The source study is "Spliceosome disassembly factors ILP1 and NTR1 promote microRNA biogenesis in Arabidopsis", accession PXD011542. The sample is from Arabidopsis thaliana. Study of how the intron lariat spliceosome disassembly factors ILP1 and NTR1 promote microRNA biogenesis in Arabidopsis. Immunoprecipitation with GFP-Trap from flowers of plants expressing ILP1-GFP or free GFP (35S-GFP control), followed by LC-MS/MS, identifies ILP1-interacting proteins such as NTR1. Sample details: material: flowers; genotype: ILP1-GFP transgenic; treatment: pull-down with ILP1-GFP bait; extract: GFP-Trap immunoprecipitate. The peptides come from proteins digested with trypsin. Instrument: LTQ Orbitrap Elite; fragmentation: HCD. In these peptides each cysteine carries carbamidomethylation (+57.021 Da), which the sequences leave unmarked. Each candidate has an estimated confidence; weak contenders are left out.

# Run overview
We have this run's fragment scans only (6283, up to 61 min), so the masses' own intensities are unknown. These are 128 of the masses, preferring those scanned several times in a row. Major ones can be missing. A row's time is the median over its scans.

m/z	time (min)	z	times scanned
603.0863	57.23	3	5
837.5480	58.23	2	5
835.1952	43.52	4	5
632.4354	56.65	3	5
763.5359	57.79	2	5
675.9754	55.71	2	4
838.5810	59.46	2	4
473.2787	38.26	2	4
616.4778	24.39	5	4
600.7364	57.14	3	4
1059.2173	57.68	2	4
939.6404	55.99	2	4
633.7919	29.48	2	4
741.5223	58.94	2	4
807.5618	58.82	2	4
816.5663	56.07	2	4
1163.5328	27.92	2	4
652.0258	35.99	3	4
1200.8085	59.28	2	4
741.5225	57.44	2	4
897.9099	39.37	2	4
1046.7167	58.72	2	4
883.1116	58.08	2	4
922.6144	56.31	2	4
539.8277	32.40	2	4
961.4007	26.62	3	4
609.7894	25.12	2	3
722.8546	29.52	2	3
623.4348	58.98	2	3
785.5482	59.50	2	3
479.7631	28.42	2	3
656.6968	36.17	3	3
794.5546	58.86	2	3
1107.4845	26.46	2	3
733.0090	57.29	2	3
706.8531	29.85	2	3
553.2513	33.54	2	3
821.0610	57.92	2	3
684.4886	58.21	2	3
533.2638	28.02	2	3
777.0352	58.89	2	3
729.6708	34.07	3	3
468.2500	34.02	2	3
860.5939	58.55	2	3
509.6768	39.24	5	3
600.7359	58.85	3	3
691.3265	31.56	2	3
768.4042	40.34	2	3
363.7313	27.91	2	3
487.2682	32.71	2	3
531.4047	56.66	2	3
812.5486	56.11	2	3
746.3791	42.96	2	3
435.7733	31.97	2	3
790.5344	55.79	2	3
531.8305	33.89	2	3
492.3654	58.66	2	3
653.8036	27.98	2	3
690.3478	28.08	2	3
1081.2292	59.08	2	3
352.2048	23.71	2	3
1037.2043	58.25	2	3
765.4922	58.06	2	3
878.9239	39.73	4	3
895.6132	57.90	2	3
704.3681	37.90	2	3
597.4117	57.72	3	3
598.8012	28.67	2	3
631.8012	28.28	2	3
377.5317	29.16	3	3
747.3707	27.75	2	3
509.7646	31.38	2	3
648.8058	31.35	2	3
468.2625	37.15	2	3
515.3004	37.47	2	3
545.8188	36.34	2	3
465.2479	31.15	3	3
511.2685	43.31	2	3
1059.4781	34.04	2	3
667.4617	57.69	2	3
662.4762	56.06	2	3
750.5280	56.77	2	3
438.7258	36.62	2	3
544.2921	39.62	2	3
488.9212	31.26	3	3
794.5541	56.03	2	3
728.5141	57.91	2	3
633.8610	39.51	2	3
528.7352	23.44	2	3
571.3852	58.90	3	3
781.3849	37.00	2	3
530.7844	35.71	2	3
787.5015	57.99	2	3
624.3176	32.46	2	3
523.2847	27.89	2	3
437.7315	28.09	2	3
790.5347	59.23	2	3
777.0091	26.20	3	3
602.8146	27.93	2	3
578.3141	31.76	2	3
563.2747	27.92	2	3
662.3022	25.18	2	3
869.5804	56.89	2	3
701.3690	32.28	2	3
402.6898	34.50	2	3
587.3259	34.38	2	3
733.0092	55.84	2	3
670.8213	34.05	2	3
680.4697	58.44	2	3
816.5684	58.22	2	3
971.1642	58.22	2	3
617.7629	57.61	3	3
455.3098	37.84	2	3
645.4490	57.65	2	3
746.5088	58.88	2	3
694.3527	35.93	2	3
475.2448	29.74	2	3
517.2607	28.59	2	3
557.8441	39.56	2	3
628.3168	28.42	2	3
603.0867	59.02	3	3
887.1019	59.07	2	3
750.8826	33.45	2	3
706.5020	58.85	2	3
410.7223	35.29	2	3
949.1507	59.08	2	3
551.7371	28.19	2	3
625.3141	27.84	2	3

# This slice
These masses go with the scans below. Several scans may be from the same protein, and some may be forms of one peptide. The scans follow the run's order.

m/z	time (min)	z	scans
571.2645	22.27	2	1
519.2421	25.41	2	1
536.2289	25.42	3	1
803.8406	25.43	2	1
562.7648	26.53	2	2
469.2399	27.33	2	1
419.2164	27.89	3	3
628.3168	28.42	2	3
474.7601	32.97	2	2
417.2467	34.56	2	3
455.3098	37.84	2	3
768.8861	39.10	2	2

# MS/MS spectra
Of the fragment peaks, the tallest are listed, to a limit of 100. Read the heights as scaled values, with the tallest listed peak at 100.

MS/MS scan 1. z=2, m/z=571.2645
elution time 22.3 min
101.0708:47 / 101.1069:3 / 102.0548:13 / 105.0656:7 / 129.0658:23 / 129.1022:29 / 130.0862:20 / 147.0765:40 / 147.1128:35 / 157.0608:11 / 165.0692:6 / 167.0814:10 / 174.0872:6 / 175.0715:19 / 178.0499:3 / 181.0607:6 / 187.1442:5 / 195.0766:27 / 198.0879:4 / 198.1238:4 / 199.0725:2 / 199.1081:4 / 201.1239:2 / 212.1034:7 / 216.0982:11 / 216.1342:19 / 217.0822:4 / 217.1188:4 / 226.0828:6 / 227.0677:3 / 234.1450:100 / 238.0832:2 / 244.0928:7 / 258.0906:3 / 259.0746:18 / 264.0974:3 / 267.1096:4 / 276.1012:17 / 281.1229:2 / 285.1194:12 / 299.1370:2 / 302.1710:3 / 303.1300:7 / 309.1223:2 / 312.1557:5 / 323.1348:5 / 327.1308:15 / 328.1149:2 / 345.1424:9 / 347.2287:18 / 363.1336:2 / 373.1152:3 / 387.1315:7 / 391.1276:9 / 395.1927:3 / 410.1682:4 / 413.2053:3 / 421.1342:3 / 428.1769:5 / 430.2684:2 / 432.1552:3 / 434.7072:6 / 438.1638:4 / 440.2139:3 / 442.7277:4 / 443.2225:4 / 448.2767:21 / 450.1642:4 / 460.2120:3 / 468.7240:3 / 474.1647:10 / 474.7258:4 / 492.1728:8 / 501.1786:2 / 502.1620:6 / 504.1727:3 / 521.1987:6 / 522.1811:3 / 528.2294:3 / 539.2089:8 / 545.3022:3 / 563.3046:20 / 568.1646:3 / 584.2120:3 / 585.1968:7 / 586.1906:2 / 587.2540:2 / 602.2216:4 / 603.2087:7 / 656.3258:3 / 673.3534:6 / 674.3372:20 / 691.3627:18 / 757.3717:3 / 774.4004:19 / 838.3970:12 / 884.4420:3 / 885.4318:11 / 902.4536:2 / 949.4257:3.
Sequences that fit:
1. SSQM[+15.9949]QDTISK with an M+1 precursor: 0.99
Assigned peaks: imm Q = 101.0708, imm K = 101.1069, y1-H2O = 129.1022, y1-NH3 = 130.0862, a2 = 147.0765, y1 = 147.1128, b2-H2O = 157.0608, b2 = 175.0715, internal SQ-H2O = 198.0879, internal DT-H2O = 199.0725, internal IS = 201.1239, internal SQ = 216.0982, y2-H2O = 216.1342, internal DT = 217.0822, y2-NH3 = 217.1188, y2 = 234.1450, internal QD = 244.0928, internal QM[+15.9949] = 276.1012, b3-H2O = 285.1194, internal TIS = 302.1710, b3 = 303.1300, internal QDT-H2O = 327.1308, internal QDT = 345.1424, y3 = 347.2287, internal SQM[+15.9949] = 363.1336, internal M[+15.9949]QD = 391.1276, y4-H2O = 430.2684, b4-H2O = 432.1552, y4 = 448.2767, b4 = 450.1642, y8-H2O 2+ = 474.7258, internal M[+15.9949]QDT = 492.1728, y5 = 563.3046, y6-H2O = 673.3534, y6-NH3 = 674.3372, y6 = 691.3627, y7-CH4SO = 774.4004, y7 = 838.3970, y8-CH4SO = 902.4536, y8-NH3 = 949.4257

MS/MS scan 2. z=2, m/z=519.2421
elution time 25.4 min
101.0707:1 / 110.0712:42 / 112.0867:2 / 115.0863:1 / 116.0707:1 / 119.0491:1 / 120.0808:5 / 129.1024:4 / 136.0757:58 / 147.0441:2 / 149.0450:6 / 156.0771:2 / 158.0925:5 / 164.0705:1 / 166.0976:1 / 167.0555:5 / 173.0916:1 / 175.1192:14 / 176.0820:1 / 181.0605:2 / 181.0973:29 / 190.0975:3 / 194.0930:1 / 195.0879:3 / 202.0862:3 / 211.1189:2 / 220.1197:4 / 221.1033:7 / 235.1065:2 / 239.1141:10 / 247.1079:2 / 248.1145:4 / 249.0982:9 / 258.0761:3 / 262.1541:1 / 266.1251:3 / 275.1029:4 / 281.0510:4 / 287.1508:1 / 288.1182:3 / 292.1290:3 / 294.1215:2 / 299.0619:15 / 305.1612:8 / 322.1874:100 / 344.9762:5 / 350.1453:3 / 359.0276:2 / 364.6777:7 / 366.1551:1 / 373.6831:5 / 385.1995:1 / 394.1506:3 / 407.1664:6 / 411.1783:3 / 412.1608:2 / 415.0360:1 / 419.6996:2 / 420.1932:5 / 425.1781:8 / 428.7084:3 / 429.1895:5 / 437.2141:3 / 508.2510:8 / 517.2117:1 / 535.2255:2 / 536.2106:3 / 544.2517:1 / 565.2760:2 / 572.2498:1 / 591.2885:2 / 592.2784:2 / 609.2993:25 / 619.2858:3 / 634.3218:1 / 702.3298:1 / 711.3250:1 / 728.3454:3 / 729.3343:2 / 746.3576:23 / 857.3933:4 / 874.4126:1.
Sequences that fit:
1. YQHTADFR: 0.99
Assigned peaks: imm Q = 101.0707, imm H = 110.0712, imm R-NH3 = 112.0867, imm F = 120.0808, imm Y = 136.0757, y1-NH3 = 158.0925, internal TA = 173.0916, y1 = 175.1192, internal HT-CO = 211.1189, internal HT-H2O = 221.1033, internal HT = 239.1141, internal QH = 266.1251, b2-NH3 = 275.1029, internal TAD = 288.1182, b2 = 292.1290, y2-NH3 = 305.1612, y2 = 322.1874, y6-H2O 2+ = 364.6777, y6 2+ = 373.6831, b3-H2O = 411.1783, b3-NH3 = 412.1608, internal HTAD = 425.1781, y7-H2O 2+ = 428.7084, b3 = 429.1895, y3 = 437.2141, y4 = 508.2510, y5-H2O = 591.2885, y5-NH3 = 592.2784, y5 = 609.2993, y6-H2O = 728.3454, y6-NH3 = 729.3343, y6 = 746.3576, y7-NH3 = 857.3933, y7 = 874.4126

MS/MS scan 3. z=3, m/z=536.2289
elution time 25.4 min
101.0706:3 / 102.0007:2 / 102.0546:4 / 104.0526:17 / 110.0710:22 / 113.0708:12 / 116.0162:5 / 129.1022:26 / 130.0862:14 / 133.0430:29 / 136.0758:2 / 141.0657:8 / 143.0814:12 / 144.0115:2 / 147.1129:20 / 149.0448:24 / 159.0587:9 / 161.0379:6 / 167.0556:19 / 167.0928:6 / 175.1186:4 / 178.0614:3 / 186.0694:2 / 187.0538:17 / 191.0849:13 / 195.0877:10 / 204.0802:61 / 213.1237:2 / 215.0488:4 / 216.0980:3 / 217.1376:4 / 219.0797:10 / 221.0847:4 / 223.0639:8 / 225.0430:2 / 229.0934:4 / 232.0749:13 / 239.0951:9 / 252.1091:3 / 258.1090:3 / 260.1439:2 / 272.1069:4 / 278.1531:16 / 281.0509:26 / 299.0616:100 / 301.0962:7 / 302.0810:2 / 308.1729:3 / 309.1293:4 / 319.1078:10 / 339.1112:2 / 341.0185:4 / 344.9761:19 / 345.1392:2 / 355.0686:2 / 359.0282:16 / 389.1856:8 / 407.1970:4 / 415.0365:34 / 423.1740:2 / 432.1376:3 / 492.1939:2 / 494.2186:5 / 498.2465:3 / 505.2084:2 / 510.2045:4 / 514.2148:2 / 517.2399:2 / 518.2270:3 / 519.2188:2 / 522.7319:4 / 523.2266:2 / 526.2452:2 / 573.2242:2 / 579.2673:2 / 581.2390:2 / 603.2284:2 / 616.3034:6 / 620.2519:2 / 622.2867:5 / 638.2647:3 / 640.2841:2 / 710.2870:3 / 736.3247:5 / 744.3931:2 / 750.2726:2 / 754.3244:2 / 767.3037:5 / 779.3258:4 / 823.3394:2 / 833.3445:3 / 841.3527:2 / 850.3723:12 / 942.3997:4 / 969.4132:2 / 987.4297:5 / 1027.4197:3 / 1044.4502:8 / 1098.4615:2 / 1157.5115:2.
Sequences that fit:
1. CASMIGHNNSQEMK: 0.99
Assigned peaks: imm Q = 101.0706, imm E = 102.0546, imm M = 104.0526, imm H = 110.0710, y1-H2O = 129.1022, y1-NH3 = 130.0862, a1 = 133.0430, y1 = 147.1129, a2 = 204.0802, b2 = 232.0749, y2-H2O = 260.1439, y2 = 278.1531, b3-H2O = 301.0962, internal IGH = 308.1729, internal GHN = 309.1293, b3 = 319.1078, internal SQE = 345.1392, y3-H2O = 389.1856, y3 = 407.1970, internal GHNN = 423.1740, b4-H2O = 432.1376, y8 2+ = 494.2186, y9-NH3 2+ = 514.2148, y4-H2O = 517.2399, y4-NH3 = 518.2270, y9 2+ = 522.7319, y10 2+ = 579.2673, b6 = 620.2519, y5 = 622.2867, y6 = 736.3247, y7-NH3 = 833.3445, y7 = 850.3723, y8-H2O = 969.4132, y8 = 987.4297, y9-NH3 = 1027.4197, y9 = 1044.4502

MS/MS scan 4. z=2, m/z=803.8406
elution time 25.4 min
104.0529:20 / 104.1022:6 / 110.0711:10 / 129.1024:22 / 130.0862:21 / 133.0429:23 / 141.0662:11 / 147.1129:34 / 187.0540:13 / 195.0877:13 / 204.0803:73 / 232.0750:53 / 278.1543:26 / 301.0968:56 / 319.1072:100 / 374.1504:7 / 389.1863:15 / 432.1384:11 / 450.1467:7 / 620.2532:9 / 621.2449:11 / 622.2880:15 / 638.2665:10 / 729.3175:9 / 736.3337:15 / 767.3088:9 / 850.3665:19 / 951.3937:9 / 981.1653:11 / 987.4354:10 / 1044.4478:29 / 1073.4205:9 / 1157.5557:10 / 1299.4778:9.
The same neutral mass as scan 3, at another charge and at about the same time. The peaks in common include that scan's b6, y1, y2, y5, y6, y7, y8 and y9.
Sequences that fit:
1. CASMIGHNNSQEMK: 0.99
Assigned peaks: imm M = 104.0529, imm H = 110.0711, y1-H2O = 129.1024, y1-NH3 = 130.0862, a1 = 133.0429, y1 = 147.1129, internal GH = 195.0877, a2 = 204.0803, b2 = 232.0750, y2 = 278.1543, b3-H2O = 301.0968, b3 = 319.1072, y3-H2O = 389.1863, b4-H2O = 432.1384, b4 = 450.1467, b6 = 620.2532, y5 = 622.2880, y6 = 736.3337, y7 = 850.3665, y8 = 987.4354, y9 = 1044.4478, y10 = 1157.5557

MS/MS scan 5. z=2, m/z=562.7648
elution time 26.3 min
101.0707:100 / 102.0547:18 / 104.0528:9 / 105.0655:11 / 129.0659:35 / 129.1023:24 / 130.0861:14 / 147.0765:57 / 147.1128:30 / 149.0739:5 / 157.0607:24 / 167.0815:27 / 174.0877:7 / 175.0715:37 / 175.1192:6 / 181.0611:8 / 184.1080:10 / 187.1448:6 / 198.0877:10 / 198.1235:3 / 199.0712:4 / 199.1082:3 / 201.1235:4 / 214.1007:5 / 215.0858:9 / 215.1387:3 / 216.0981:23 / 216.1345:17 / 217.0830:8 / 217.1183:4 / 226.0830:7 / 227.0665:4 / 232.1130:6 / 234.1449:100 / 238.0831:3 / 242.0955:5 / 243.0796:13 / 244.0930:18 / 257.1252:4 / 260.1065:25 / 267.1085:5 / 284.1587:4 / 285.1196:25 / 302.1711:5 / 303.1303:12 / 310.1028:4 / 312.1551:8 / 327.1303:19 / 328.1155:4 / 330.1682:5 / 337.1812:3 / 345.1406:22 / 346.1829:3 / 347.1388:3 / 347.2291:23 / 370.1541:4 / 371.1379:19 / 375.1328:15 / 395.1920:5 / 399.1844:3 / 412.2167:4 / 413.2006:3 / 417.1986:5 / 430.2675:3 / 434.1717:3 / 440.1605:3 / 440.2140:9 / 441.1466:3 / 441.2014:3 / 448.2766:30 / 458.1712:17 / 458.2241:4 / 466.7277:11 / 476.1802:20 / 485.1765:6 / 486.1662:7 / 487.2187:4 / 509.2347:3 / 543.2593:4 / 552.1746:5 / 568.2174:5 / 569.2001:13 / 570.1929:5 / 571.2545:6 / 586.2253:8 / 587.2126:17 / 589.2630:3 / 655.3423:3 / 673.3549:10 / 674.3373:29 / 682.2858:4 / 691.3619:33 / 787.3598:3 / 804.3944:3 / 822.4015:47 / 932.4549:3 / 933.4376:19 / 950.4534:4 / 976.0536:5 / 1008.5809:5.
Sequences that fit:
1. SSQMQDTISK: 0.99
Assigned peaks: imm Q = 101.0707, imm M = 104.0528, y1-H2O = 129.1023, y1-NH3 = 130.0861, a2 = 147.0765, y1 = 147.1128, b2-H2O = 157.0607, b2 = 175.0715, internal TI-CO = 187.1448, internal SQ-H2O = 198.0877, internal DT-H2O = 199.0712, internal IS = 201.1235, internal TI = 215.1387, internal SQ = 216.0981, y2-H2O = 216.1345, internal DT = 217.0830, y2-NH3 = 217.1183, internal QM-CO = 232.1130, y2 = 234.1449, internal QD = 244.0930, internal QM = 260.1065, internal TIS-H2O = 284.1587, b3-H2O = 285.1196, internal TIS = 302.1711, b3 = 303.1303, internal DTI-H2O = 312.1551, internal QDT-H2O = 327.1303, internal DTI = 330.1682, y6-H2O 2+ = 337.1812, internal QDT = 345.1406, y6 2+ = 346.1829, internal SQM = 347.1388, y3 = 347.2291, internal MQD = 375.1328, internal DTIS = 417.1986, y4-H2O = 430.2675, b4 = 434.1717, y4 = 448.2766, internal QDTI = 458.2241, y8-H2O 2+ = 466.7277, internal MQDT = 476.1802, y6-H2O = 673.3549, y6-NH3 = 674.3373, y6 = 691.3619, y7-H2O = 804.3944, y7 = 822.4015, y8-H2O = 932.4549, y8-NH3 = 933.4376, y8 = 950.4534

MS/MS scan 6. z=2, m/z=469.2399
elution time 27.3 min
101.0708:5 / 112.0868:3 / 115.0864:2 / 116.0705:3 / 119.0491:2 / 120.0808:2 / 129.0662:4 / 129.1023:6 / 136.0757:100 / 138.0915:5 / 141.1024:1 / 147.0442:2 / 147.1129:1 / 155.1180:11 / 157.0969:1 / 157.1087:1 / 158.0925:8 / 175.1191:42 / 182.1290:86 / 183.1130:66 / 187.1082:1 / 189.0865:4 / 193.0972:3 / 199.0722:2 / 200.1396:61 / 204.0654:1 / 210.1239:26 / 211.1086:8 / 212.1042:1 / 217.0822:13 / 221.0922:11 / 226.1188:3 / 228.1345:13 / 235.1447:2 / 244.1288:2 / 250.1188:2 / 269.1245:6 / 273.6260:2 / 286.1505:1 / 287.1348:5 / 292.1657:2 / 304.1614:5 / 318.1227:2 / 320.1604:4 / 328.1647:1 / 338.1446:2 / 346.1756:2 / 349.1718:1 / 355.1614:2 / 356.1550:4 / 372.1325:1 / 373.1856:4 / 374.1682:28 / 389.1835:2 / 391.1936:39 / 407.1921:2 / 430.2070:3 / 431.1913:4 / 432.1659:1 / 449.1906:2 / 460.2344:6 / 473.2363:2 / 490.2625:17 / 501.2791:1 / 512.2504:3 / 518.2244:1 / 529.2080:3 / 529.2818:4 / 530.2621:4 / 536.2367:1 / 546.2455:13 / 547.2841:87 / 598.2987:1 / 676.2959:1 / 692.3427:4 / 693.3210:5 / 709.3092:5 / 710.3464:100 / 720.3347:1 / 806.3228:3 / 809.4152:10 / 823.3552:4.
Sequences that fit:
1. QVYGVSER: 0.99
Assigned peaks: a1 = 101.0708, imm R-NH3 = 112.0868, internal GV-CO = 129.1023, imm Y = 136.0757, internal GV = 157.0969, y1-H2O = 157.1087, y1-NH3 = 158.0925, y1 = 175.1191, internal VS = 187.1082, internal SE-CO = 189.0865, internal YG-CO = 193.0972, internal SE-H2O = 199.0722, a2 = 200.1396, b2-H2O = 210.1239, b2-NH3 = 211.1086, internal SE = 217.0822, internal YG = 221.0922, internal GVS-H2O = 226.1188, b2 = 228.1345, internal GVS = 244.1288, y2-H2O = 286.1505, y2-NH3 = 287.1348, y2 = 304.1614, internal VYG = 320.1604, b3-H2O = 373.1856, b3-NH3 = 374.1682, b3 = 391.1936, internal YGVS = 407.1921, b4-H2O = 430.2070, b4-NH3 = 431.1913, p-H2O 2+ = 460.2344, y4-NH3 = 473.2363, y4 = 490.2625, b5-H2O = 529.2818, b5-NH3 = 530.2621, b5 = 547.2841, y6-H2O = 692.3427, y6-NH3 = 693.3210, y6 = 710.3464, y7 = 809.4152

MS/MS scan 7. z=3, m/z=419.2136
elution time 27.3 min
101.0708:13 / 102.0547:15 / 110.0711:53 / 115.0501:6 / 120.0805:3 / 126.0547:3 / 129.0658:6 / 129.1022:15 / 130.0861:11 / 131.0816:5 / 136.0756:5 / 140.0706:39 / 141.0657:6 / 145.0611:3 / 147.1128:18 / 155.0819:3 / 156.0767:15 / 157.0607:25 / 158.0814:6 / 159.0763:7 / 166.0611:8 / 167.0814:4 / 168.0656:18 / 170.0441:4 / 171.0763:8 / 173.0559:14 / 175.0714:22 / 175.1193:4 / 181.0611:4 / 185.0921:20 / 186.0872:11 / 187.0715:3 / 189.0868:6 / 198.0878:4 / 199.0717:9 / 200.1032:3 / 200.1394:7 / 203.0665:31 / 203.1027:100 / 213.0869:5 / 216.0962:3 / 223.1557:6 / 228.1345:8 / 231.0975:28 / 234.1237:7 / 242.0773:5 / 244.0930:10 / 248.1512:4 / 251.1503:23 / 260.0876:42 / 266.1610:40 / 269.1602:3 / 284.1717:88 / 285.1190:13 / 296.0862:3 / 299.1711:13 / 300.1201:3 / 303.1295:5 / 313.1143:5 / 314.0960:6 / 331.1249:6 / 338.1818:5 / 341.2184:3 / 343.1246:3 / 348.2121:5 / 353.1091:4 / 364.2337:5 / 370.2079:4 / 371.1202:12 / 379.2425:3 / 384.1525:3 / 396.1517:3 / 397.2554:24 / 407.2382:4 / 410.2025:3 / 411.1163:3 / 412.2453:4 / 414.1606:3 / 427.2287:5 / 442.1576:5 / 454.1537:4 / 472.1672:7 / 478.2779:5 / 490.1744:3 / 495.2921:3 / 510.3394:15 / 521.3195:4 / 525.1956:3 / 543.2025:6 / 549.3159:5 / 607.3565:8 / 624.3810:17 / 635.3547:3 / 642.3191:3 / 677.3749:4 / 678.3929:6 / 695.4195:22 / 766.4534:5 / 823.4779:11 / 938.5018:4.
Sequences that fit:
1. TESDGAANLIHK: 0.99
Assigned peaks: internal GA-CO = 101.0708, imm E = 102.0547, imm H = 110.0711, internal GA = 129.0658, y1-H2O = 129.1022, y1-NH3 = 130.0861, internal DG-CO = 145.0611, y1 = 147.1128, internal DG = 173.0559, internal SD-CO = 175.0714, internal AN = 186.0872, internal GAA = 200.1032, internal NL-CO = 200.1394, internal SD = 203.0665, a2 = 203.1027, b2-H2O = 213.0869, internal IH-CO = 223.1557, internal NL = 228.1345, b2 = 231.0975, internal SDG-H2O = 242.0773, internal DGA = 244.0930, internal IH = 251.1503, internal SDG = 260.0876, y2-H2O = 266.1610, y2 = 284.1717, internal ANL = 299.1711, b3-H2O = 300.1201, internal SDGA = 331.1249, internal NLI = 341.2184, y6 2+ = 348.2121, internal LIH = 364.2337, internal AANL = 370.2079, y3-H2O = 379.2425, y3 = 397.2554, y8 2+ = 412.2453, b5-H2O = 472.1672, internal NLIH = 478.2779, b5 = 490.1744, y4 = 510.3394, b6-H2O = 543.2025, y5-NH3 = 607.3565, y5 = 624.3810, y6-NH3 = 678.3929, y6 = 695.4195, y7 = 766.4534, y8 = 823.4779, y9 = 938.5018

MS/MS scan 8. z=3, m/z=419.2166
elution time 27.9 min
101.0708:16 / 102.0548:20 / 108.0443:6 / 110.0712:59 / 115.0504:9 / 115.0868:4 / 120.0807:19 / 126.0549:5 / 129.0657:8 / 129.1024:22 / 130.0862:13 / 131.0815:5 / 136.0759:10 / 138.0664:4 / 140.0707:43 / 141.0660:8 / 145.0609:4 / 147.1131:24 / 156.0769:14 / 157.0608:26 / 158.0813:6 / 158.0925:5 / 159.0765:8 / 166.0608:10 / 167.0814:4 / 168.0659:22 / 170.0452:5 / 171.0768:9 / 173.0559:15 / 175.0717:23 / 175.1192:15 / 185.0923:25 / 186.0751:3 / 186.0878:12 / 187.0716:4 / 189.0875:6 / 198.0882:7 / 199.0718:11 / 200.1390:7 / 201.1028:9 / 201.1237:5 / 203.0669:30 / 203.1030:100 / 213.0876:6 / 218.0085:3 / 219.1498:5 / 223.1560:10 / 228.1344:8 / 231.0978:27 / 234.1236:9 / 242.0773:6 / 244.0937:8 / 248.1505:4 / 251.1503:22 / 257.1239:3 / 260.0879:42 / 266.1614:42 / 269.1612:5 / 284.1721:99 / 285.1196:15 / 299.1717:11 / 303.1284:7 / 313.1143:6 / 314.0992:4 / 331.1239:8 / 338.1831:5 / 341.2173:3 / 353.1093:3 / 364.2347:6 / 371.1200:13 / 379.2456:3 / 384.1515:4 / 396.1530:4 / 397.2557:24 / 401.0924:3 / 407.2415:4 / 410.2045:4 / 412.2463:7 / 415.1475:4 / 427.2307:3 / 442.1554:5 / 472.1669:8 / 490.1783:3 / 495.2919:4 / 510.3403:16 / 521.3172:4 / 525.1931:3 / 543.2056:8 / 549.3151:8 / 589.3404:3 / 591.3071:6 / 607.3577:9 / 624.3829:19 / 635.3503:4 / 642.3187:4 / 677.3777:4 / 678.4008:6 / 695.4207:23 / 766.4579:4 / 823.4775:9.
The same precursor as scan 7. Recurring here: that scan's y2, y3, y4, y5, y6, y7, y8 and y8 2+.
Sequences that fit:
1. TESDGAANLIHK: 0.90
Assigned peaks: imm E = 102.0548, imm H = 110.0712, y1-H2O = 129.1024, y1-NH3 = 130.0862, y1 = 147.1131, a2 = 203.1030, b2-H2O = 213.0876, b2 = 231.0978, internal SDG-H2O = 242.0773, internal DGA = 244.0937, internal AAN = 257.1239, internal SDG = 260.0879, y2-H2O = 266.1614, y2 = 284.1721, internal ANL = 299.1717, internal SDGA = 331.1239, internal NLI = 341.2173, internal LIH = 364.2347, y3-H2O = 379.2456, y3 = 397.2557, y8 2+ = 412.2463, b4-H2O = 415.1475, b5-H2O = 472.1669, b5 = 490.1783, y4 = 510.3403, b6-H2O = 543.2056, y5-NH3 = 607.3577, y5 = 624.3829, y6-NH3 = 678.4008, y6 = 695.4207, y7 = 766.4579, y8 = 823.4775

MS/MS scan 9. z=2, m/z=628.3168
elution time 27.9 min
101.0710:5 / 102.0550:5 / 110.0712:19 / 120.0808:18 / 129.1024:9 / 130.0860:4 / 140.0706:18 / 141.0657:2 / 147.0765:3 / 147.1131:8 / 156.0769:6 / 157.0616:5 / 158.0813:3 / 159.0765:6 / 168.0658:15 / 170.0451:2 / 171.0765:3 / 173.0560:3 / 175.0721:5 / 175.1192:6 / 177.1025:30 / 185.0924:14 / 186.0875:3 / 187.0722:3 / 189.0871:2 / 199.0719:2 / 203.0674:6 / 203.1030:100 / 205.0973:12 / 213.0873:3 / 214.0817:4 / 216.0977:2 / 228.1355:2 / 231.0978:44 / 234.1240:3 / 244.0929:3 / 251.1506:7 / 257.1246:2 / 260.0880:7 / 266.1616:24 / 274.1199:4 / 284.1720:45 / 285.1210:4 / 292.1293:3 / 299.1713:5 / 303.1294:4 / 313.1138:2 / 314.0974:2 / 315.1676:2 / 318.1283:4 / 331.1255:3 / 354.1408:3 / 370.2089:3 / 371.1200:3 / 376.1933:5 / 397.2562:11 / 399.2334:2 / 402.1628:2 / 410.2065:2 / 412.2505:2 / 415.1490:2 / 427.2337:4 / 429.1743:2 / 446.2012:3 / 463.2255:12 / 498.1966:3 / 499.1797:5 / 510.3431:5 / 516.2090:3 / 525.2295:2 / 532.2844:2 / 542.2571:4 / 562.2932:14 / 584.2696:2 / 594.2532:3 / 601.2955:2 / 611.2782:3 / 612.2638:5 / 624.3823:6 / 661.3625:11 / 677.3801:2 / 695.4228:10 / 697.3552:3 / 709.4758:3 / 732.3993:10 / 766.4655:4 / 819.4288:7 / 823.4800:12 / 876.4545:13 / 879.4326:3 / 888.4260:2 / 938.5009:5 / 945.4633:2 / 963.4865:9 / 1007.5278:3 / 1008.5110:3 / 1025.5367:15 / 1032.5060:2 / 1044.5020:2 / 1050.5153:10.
The same neutral mass as scan 7, in a different charge state. The peaks in common include scan 7's y2, y3, y4, y5, y6, y7, y8 and y9.
Sequences that fit:
1. TESDGAANLIHK: 0.99
Assigned peaks: imm E = 102.0550, imm H = 110.0712, y1-H2O = 129.1024, y1-NH3 = 130.0860, y1 = 147.1131, internal DG = 173.0560, internal SD-CO = 175.0721, internal AN = 186.0875, internal SD = 203.0674, a2 = 203.1030, b2-H2O = 213.0873, internal NL = 228.1355, b2 = 231.0978, internal DGA = 244.0929, internal IH = 251.1506, internal AAN = 257.1246, internal SDG = 260.0880, y2-H2O = 266.1616, y2 = 284.1720, internal ANL = 299.1713, b3 = 318.1283, internal SDGA = 331.1255, internal AANL = 370.2089, y3 = 397.2562, b4-H2O = 415.1490, y4 = 510.3431, y5 = 624.3823, y6 = 695.4228, y7 = 766.4655, y8 = 823.4800, y9 = 938.5009, y10-H2O = 1007.5278, y10-NH3 = 1008.5110, y10 = 1025.5367

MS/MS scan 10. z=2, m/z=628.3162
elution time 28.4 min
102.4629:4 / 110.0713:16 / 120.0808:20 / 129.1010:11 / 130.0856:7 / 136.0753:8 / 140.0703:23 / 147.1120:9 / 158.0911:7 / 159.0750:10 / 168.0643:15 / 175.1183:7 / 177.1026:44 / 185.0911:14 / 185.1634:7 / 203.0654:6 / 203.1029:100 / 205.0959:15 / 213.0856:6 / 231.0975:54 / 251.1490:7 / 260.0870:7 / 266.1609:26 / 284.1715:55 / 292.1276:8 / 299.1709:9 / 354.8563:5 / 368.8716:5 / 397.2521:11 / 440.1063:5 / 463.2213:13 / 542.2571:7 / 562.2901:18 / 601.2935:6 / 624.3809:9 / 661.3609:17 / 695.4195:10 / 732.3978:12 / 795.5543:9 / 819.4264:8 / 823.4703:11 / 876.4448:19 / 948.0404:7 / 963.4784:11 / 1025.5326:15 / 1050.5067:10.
The same neutral mass as scan 7, in a different charge state. Shared peaks include scan 7's b2, y1, y2, y3, y5, y6 and y8.
Sequences that fit:
1. TESDGAANLIHK: 0.99
Assigned peaks: imm H = 110.0713, y1-H2O = 129.1010, y1-NH3 = 130.0856, y1 = 147.1120, internal SD = 203.0654, a2 = 203.1029, b2-H2O = 213.0856, b2 = 231.0975, internal IH = 251.1490, internal SDG = 260.0870, y2-H2O = 266.1609, y2 = 284.1715, internal ANL = 299.1709, y3 = 397.2521, y5 = 624.3809, y6 = 695.4195, y8 = 823.4703, y10 = 1025.5326

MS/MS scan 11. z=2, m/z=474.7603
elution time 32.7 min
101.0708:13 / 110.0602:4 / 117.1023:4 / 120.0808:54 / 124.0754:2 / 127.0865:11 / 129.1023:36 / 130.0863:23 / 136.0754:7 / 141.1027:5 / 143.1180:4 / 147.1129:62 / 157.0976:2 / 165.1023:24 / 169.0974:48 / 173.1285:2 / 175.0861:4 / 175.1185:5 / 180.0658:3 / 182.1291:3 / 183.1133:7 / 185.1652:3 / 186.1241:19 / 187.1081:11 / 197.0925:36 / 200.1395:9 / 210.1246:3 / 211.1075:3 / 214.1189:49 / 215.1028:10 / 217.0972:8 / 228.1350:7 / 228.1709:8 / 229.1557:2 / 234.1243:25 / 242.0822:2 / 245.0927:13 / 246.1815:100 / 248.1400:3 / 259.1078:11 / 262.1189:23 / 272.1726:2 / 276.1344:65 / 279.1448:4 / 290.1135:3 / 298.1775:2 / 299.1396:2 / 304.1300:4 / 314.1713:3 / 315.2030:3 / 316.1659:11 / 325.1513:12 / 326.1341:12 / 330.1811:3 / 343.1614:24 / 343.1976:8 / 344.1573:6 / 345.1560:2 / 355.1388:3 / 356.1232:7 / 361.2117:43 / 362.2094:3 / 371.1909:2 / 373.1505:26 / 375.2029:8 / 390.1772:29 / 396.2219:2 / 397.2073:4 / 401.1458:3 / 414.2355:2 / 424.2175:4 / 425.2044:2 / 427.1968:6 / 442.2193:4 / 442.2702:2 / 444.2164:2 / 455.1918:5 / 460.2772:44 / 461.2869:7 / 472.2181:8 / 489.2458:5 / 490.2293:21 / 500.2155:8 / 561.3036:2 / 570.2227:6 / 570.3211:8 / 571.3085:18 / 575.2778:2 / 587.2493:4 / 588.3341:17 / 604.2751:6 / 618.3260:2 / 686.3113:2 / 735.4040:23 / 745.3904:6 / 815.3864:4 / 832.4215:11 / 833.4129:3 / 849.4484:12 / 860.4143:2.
Sequences that fit:
1. VNFQVDVK: 0.99
Assigned peaks: imm Q = 101.0708, imm F = 120.0808, y1-H2O = 129.1023, y1-NH3 = 130.0863, y1 = 147.1129, a2 = 186.1241, internal VD-CO = 187.1081, b2-NH3 = 197.0925, internal QV-CO = 200.1395, b2 = 214.1189, internal VD = 215.1028, internal QV = 228.1350, y2-H2O = 228.1709, y2-NH3 = 229.1557, internal NF-CO = 234.1243, y2 = 246.1815, internal FQ-CO = 248.1400, internal NF = 262.1189, internal FQ = 276.1344, internal VDV = 314.1713, internal QVD = 343.1614, y3-H2O = 343.1976, b3-NH3 = 344.1573, y3 = 361.2117, internal FQV = 375.2029, internal NFQ = 390.1772, y4-H2O = 442.2702, y4 = 460.2772, b4-NH3 = 472.2181, b4 = 489.2458, internal FQVD = 490.2293, y5-H2O = 570.3211, y5-NH3 = 571.3085, y5 = 588.3341, b6-NH3 = 686.3113, y6 = 735.4040, y7-NH3 = 832.4215, y7 = 849.4484

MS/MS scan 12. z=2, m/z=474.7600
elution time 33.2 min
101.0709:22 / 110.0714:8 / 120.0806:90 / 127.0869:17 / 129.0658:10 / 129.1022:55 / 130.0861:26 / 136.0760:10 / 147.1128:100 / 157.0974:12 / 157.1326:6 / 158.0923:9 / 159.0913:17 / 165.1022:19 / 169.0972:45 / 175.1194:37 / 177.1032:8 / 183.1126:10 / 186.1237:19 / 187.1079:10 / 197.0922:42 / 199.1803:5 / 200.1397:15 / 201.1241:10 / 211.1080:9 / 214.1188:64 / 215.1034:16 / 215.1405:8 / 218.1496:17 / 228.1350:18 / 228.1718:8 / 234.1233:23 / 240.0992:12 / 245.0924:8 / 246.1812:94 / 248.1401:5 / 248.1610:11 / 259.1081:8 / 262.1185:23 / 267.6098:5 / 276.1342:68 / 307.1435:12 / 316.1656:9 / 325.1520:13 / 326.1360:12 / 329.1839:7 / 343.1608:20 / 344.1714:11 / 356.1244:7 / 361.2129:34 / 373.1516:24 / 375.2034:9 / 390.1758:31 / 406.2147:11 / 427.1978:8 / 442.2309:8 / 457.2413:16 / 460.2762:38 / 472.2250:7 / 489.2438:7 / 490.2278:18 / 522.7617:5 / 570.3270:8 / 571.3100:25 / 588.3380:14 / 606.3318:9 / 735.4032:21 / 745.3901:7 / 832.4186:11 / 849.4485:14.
The same precursor as scan 11. The peaks in common include that scan's b2, b4, y1, y2, y4, y5, y6 and y7.
Sequences that fit:
1. VNFQVDVK: 0.99
Assigned peaks: imm Q = 101.0709, imm F = 120.0806, y1-H2O = 129.1022, y1-NH3 = 130.0861, y1 = 147.1128, a2 = 186.1237, internal VD-CO = 187.1079, b2-NH3 = 197.0922, internal QV-CO = 200.1397, b2 = 214.1188, internal VD = 215.1034, internal QV = 228.1350, y2-H2O = 228.1718, internal NF-CO = 234.1233, y2 = 246.1812, internal FQ-CO = 248.1401, internal NF = 262.1185, internal FQ = 276.1342, internal QVD = 343.1608, internal FQV = 375.2034, internal NFQ = 390.1758, internal QVDV = 442.2309, y4 = 460.2762, b4 = 489.2438, internal FQVD = 490.2278, y5-H2O = 570.3270, y5-NH3 = 571.3100, y5 = 588.3380, y6 = 735.4032, y7-NH3 = 832.4186, y7 = 849.4485

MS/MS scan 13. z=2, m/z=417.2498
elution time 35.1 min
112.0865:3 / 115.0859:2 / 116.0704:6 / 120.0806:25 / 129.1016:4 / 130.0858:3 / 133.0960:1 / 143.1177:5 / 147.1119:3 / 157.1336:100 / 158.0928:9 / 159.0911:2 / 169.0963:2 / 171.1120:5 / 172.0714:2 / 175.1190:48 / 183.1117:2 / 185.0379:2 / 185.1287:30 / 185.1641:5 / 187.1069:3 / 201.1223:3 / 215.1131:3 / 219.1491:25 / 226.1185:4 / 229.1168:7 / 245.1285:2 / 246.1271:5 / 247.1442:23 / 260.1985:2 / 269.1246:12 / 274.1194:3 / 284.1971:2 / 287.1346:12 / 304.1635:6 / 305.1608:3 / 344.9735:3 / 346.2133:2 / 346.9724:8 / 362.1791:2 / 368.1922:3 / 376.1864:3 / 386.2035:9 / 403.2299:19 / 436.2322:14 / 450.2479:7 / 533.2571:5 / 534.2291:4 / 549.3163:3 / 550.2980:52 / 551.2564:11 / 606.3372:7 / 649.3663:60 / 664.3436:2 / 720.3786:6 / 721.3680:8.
Sequences that fit:
1. AIVFVER: 0.75
2. something unlisted: 0.25
Assigned peaks: imm R-NH3 = 112.0865, imm F = 120.0806, a2 = 157.1336, y1-NH3 = 158.0928, y1 = 175.1190, b2 = 185.1287, internal VE-CO = 201.1223, internal VF-CO = 219.1491, internal VE = 229.1168, internal VF = 247.1442, b3 = 284.1971, y2-NH3 = 287.1346, y2 = 304.1635, internal VFV = 346.2133, internal FVE = 376.1864, y3-NH3 = 386.2035, y3 = 403.2299, y4 = 550.2980, y5 = 649.3663

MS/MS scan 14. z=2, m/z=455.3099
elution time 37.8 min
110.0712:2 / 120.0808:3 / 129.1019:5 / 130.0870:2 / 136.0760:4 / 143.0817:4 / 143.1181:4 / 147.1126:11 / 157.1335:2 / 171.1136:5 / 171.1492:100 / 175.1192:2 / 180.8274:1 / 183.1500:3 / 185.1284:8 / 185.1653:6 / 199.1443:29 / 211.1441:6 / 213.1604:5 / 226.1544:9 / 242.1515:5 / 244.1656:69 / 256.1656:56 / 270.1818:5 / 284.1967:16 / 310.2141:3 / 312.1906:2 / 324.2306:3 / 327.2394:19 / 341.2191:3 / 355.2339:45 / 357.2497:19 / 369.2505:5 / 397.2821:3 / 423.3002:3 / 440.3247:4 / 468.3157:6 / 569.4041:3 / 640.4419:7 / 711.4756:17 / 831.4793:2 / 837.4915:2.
Sequences that fit:
1. VVAALVLPK: 0.99
Assigned peaks: y1-H2O = 129.1019, y1-NH3 = 130.0870, internal AA = 143.0817, internal VA-CO = 143.1181, y1 = 147.1126, internal AL-CO = 157.1335, internal VA = 171.1136, a2 = 171.1492, internal LP-CO = 183.1500, internal AL = 185.1284, internal LV-CO = 185.1653, b2 = 199.1443, internal LP = 211.1441, internal LV = 213.1604, y2-H2O = 226.1544, internal VAA = 242.1515, y2 = 244.1656, internal AAL = 256.1656, b3 = 270.1818, internal ALV = 284.1967, internal VLP = 310.2141, b4 = 341.2191, internal VAAL = 355.2339, y3 = 357.2497, internal ALVL = 397.2821, internal LVLP = 423.3002, y5 = 569.4041, y6 = 640.4419, y7 = 711.4756

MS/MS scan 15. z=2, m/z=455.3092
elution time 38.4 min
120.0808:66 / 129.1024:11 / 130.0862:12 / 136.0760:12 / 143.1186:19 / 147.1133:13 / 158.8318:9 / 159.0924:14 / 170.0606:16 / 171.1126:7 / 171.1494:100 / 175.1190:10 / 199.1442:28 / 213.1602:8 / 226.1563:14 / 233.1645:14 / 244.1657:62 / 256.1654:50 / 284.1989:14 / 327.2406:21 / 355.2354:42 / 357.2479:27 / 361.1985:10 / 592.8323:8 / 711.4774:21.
The same precursor as scan 14. Recurring here: scan 14's b2, y1, y2, y3 and y7.
Sequences that fit:
1. VVAALVLPK: 0.98
Assigned peaks: y1-H2O = 129.1024, y1-NH3 = 130.0862, internal VA-CO = 143.1186, y1 = 147.1133, internal VA = 171.1126, a2 = 171.1494, b2 = 199.1442, internal LV = 213.1602, y2-H2O = 226.1563, y2 = 244.1657, internal AAL = 256.1654, internal ALV = 284.1989, internal VAAL = 355.2354, y3 = 357.2479, y7 = 711.4774

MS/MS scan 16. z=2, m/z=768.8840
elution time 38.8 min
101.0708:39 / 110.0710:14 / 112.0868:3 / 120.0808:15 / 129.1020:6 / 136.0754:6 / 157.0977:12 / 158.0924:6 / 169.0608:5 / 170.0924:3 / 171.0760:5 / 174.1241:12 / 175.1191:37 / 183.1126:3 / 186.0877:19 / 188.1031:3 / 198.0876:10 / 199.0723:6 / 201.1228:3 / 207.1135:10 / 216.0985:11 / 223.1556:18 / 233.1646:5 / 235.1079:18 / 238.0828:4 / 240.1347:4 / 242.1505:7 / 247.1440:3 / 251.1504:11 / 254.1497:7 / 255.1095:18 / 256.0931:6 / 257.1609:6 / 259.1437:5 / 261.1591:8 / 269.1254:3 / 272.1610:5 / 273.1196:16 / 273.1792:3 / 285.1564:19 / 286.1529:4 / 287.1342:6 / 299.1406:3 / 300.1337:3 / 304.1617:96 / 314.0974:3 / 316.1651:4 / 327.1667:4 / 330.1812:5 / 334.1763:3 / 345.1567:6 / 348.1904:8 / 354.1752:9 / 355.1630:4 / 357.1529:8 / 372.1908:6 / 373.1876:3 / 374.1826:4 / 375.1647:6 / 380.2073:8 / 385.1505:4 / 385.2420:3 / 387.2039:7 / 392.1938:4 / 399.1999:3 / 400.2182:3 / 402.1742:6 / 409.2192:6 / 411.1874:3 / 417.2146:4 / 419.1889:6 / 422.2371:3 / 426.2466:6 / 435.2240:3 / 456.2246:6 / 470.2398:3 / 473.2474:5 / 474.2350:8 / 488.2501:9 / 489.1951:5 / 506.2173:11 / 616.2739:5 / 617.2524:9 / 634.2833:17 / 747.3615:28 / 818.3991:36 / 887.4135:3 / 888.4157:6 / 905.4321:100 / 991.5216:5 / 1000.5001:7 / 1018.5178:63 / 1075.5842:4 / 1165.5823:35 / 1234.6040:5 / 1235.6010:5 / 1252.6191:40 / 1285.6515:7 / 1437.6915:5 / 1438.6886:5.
Sequences that fit:
1. VGQSFLSALQSDER: 0.99
Assigned peaks: imm Q = 101.0708, imm R-NH3 = 112.0868, imm F = 120.0808, a2 = 129.1020, b2 = 157.0977, y1-NH3 = 158.0924, y1 = 175.1191, internal LS-H2O = 183.1126, internal GQ = 186.0877, internal QS-CO = 188.1031, internal QS-H2O = 198.0876, internal LS = 201.1228, internal SF-CO = 207.1135, internal QS = 216.0985, internal FL-CO = 233.1646, internal SF = 235.1079, internal LQ = 242.1505, internal LSA-H2O = 254.1497, internal GQS-H2O = 255.1095, a3 = 257.1609, internal FL = 261.1591, internal LSA = 272.1610, internal GQS = 273.1196, b3 = 285.1564, y2-H2O = 286.1529, y2-NH3 = 287.1342, y2 = 304.1617, internal SFL-H2O = 330.1812, internal SFL = 348.1904, b4-H2O = 354.1752, b4-NH3 = 355.1630, b4 = 372.1908, internal LSAL = 385.2420, internal SALQ = 400.2182, y3 = 419.1889, internal SFLS = 435.2240, y4-NH3 = 489.1951, y4 = 506.2173, y5-H2O = 616.2739, y5-NH3 = 617.2524, y5 = 634.2833, y6 = 747.3615, y7 = 818.3991, y8-H2O = 887.4135, y8-NH3 = 888.4157, y8 = 905.4321, y9-H2O = 1000.5001, y9 = 1018.5178, y10 = 1165.5823, y11-H2O = 1234.6040, y11-NH3 = 1235.6010, y11 = 1252.6191, y13 = 1437.6915, y13 isotope = 1438.6886

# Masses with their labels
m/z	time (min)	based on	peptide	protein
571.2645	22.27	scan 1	SSQM[+15.9949]QDTISK with an M+1 precursor	DCL1
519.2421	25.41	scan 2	YQHTADFR	DCL1
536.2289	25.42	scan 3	CASMIGHNNSQEMK	DCL1
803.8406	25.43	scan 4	CASMIGHNNSQEMK	DCL1
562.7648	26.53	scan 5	SSQMQDTISK	DCL1
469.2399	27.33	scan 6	QVYGVSER	DCL1
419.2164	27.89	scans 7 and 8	TESDGAANLIHK	DCL1
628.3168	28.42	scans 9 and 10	TESDGAANLIHK	DCL1
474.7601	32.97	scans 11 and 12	VNFQVDVK	DCL1
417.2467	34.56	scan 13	AIVFVER (uncertain)	DCL1, if the peptide is right
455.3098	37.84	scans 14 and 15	VVAALVLPK	DCL1
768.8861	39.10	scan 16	VGQSFLSALQSDER	DCL1

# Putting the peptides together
- Scans 1, 2, 3, 4, 5, 6, 7, 8, 9, 10, 11, 12, 14, 15 and 16: 8 peptides of Endoribonuclease Dicer homolog 1 (DCL1, Q9SP32). These scans cover residues 514-533, 552-573, 659-666, 674-682 and 695-718 of its 1909 residues. Scan 13 may belong here too.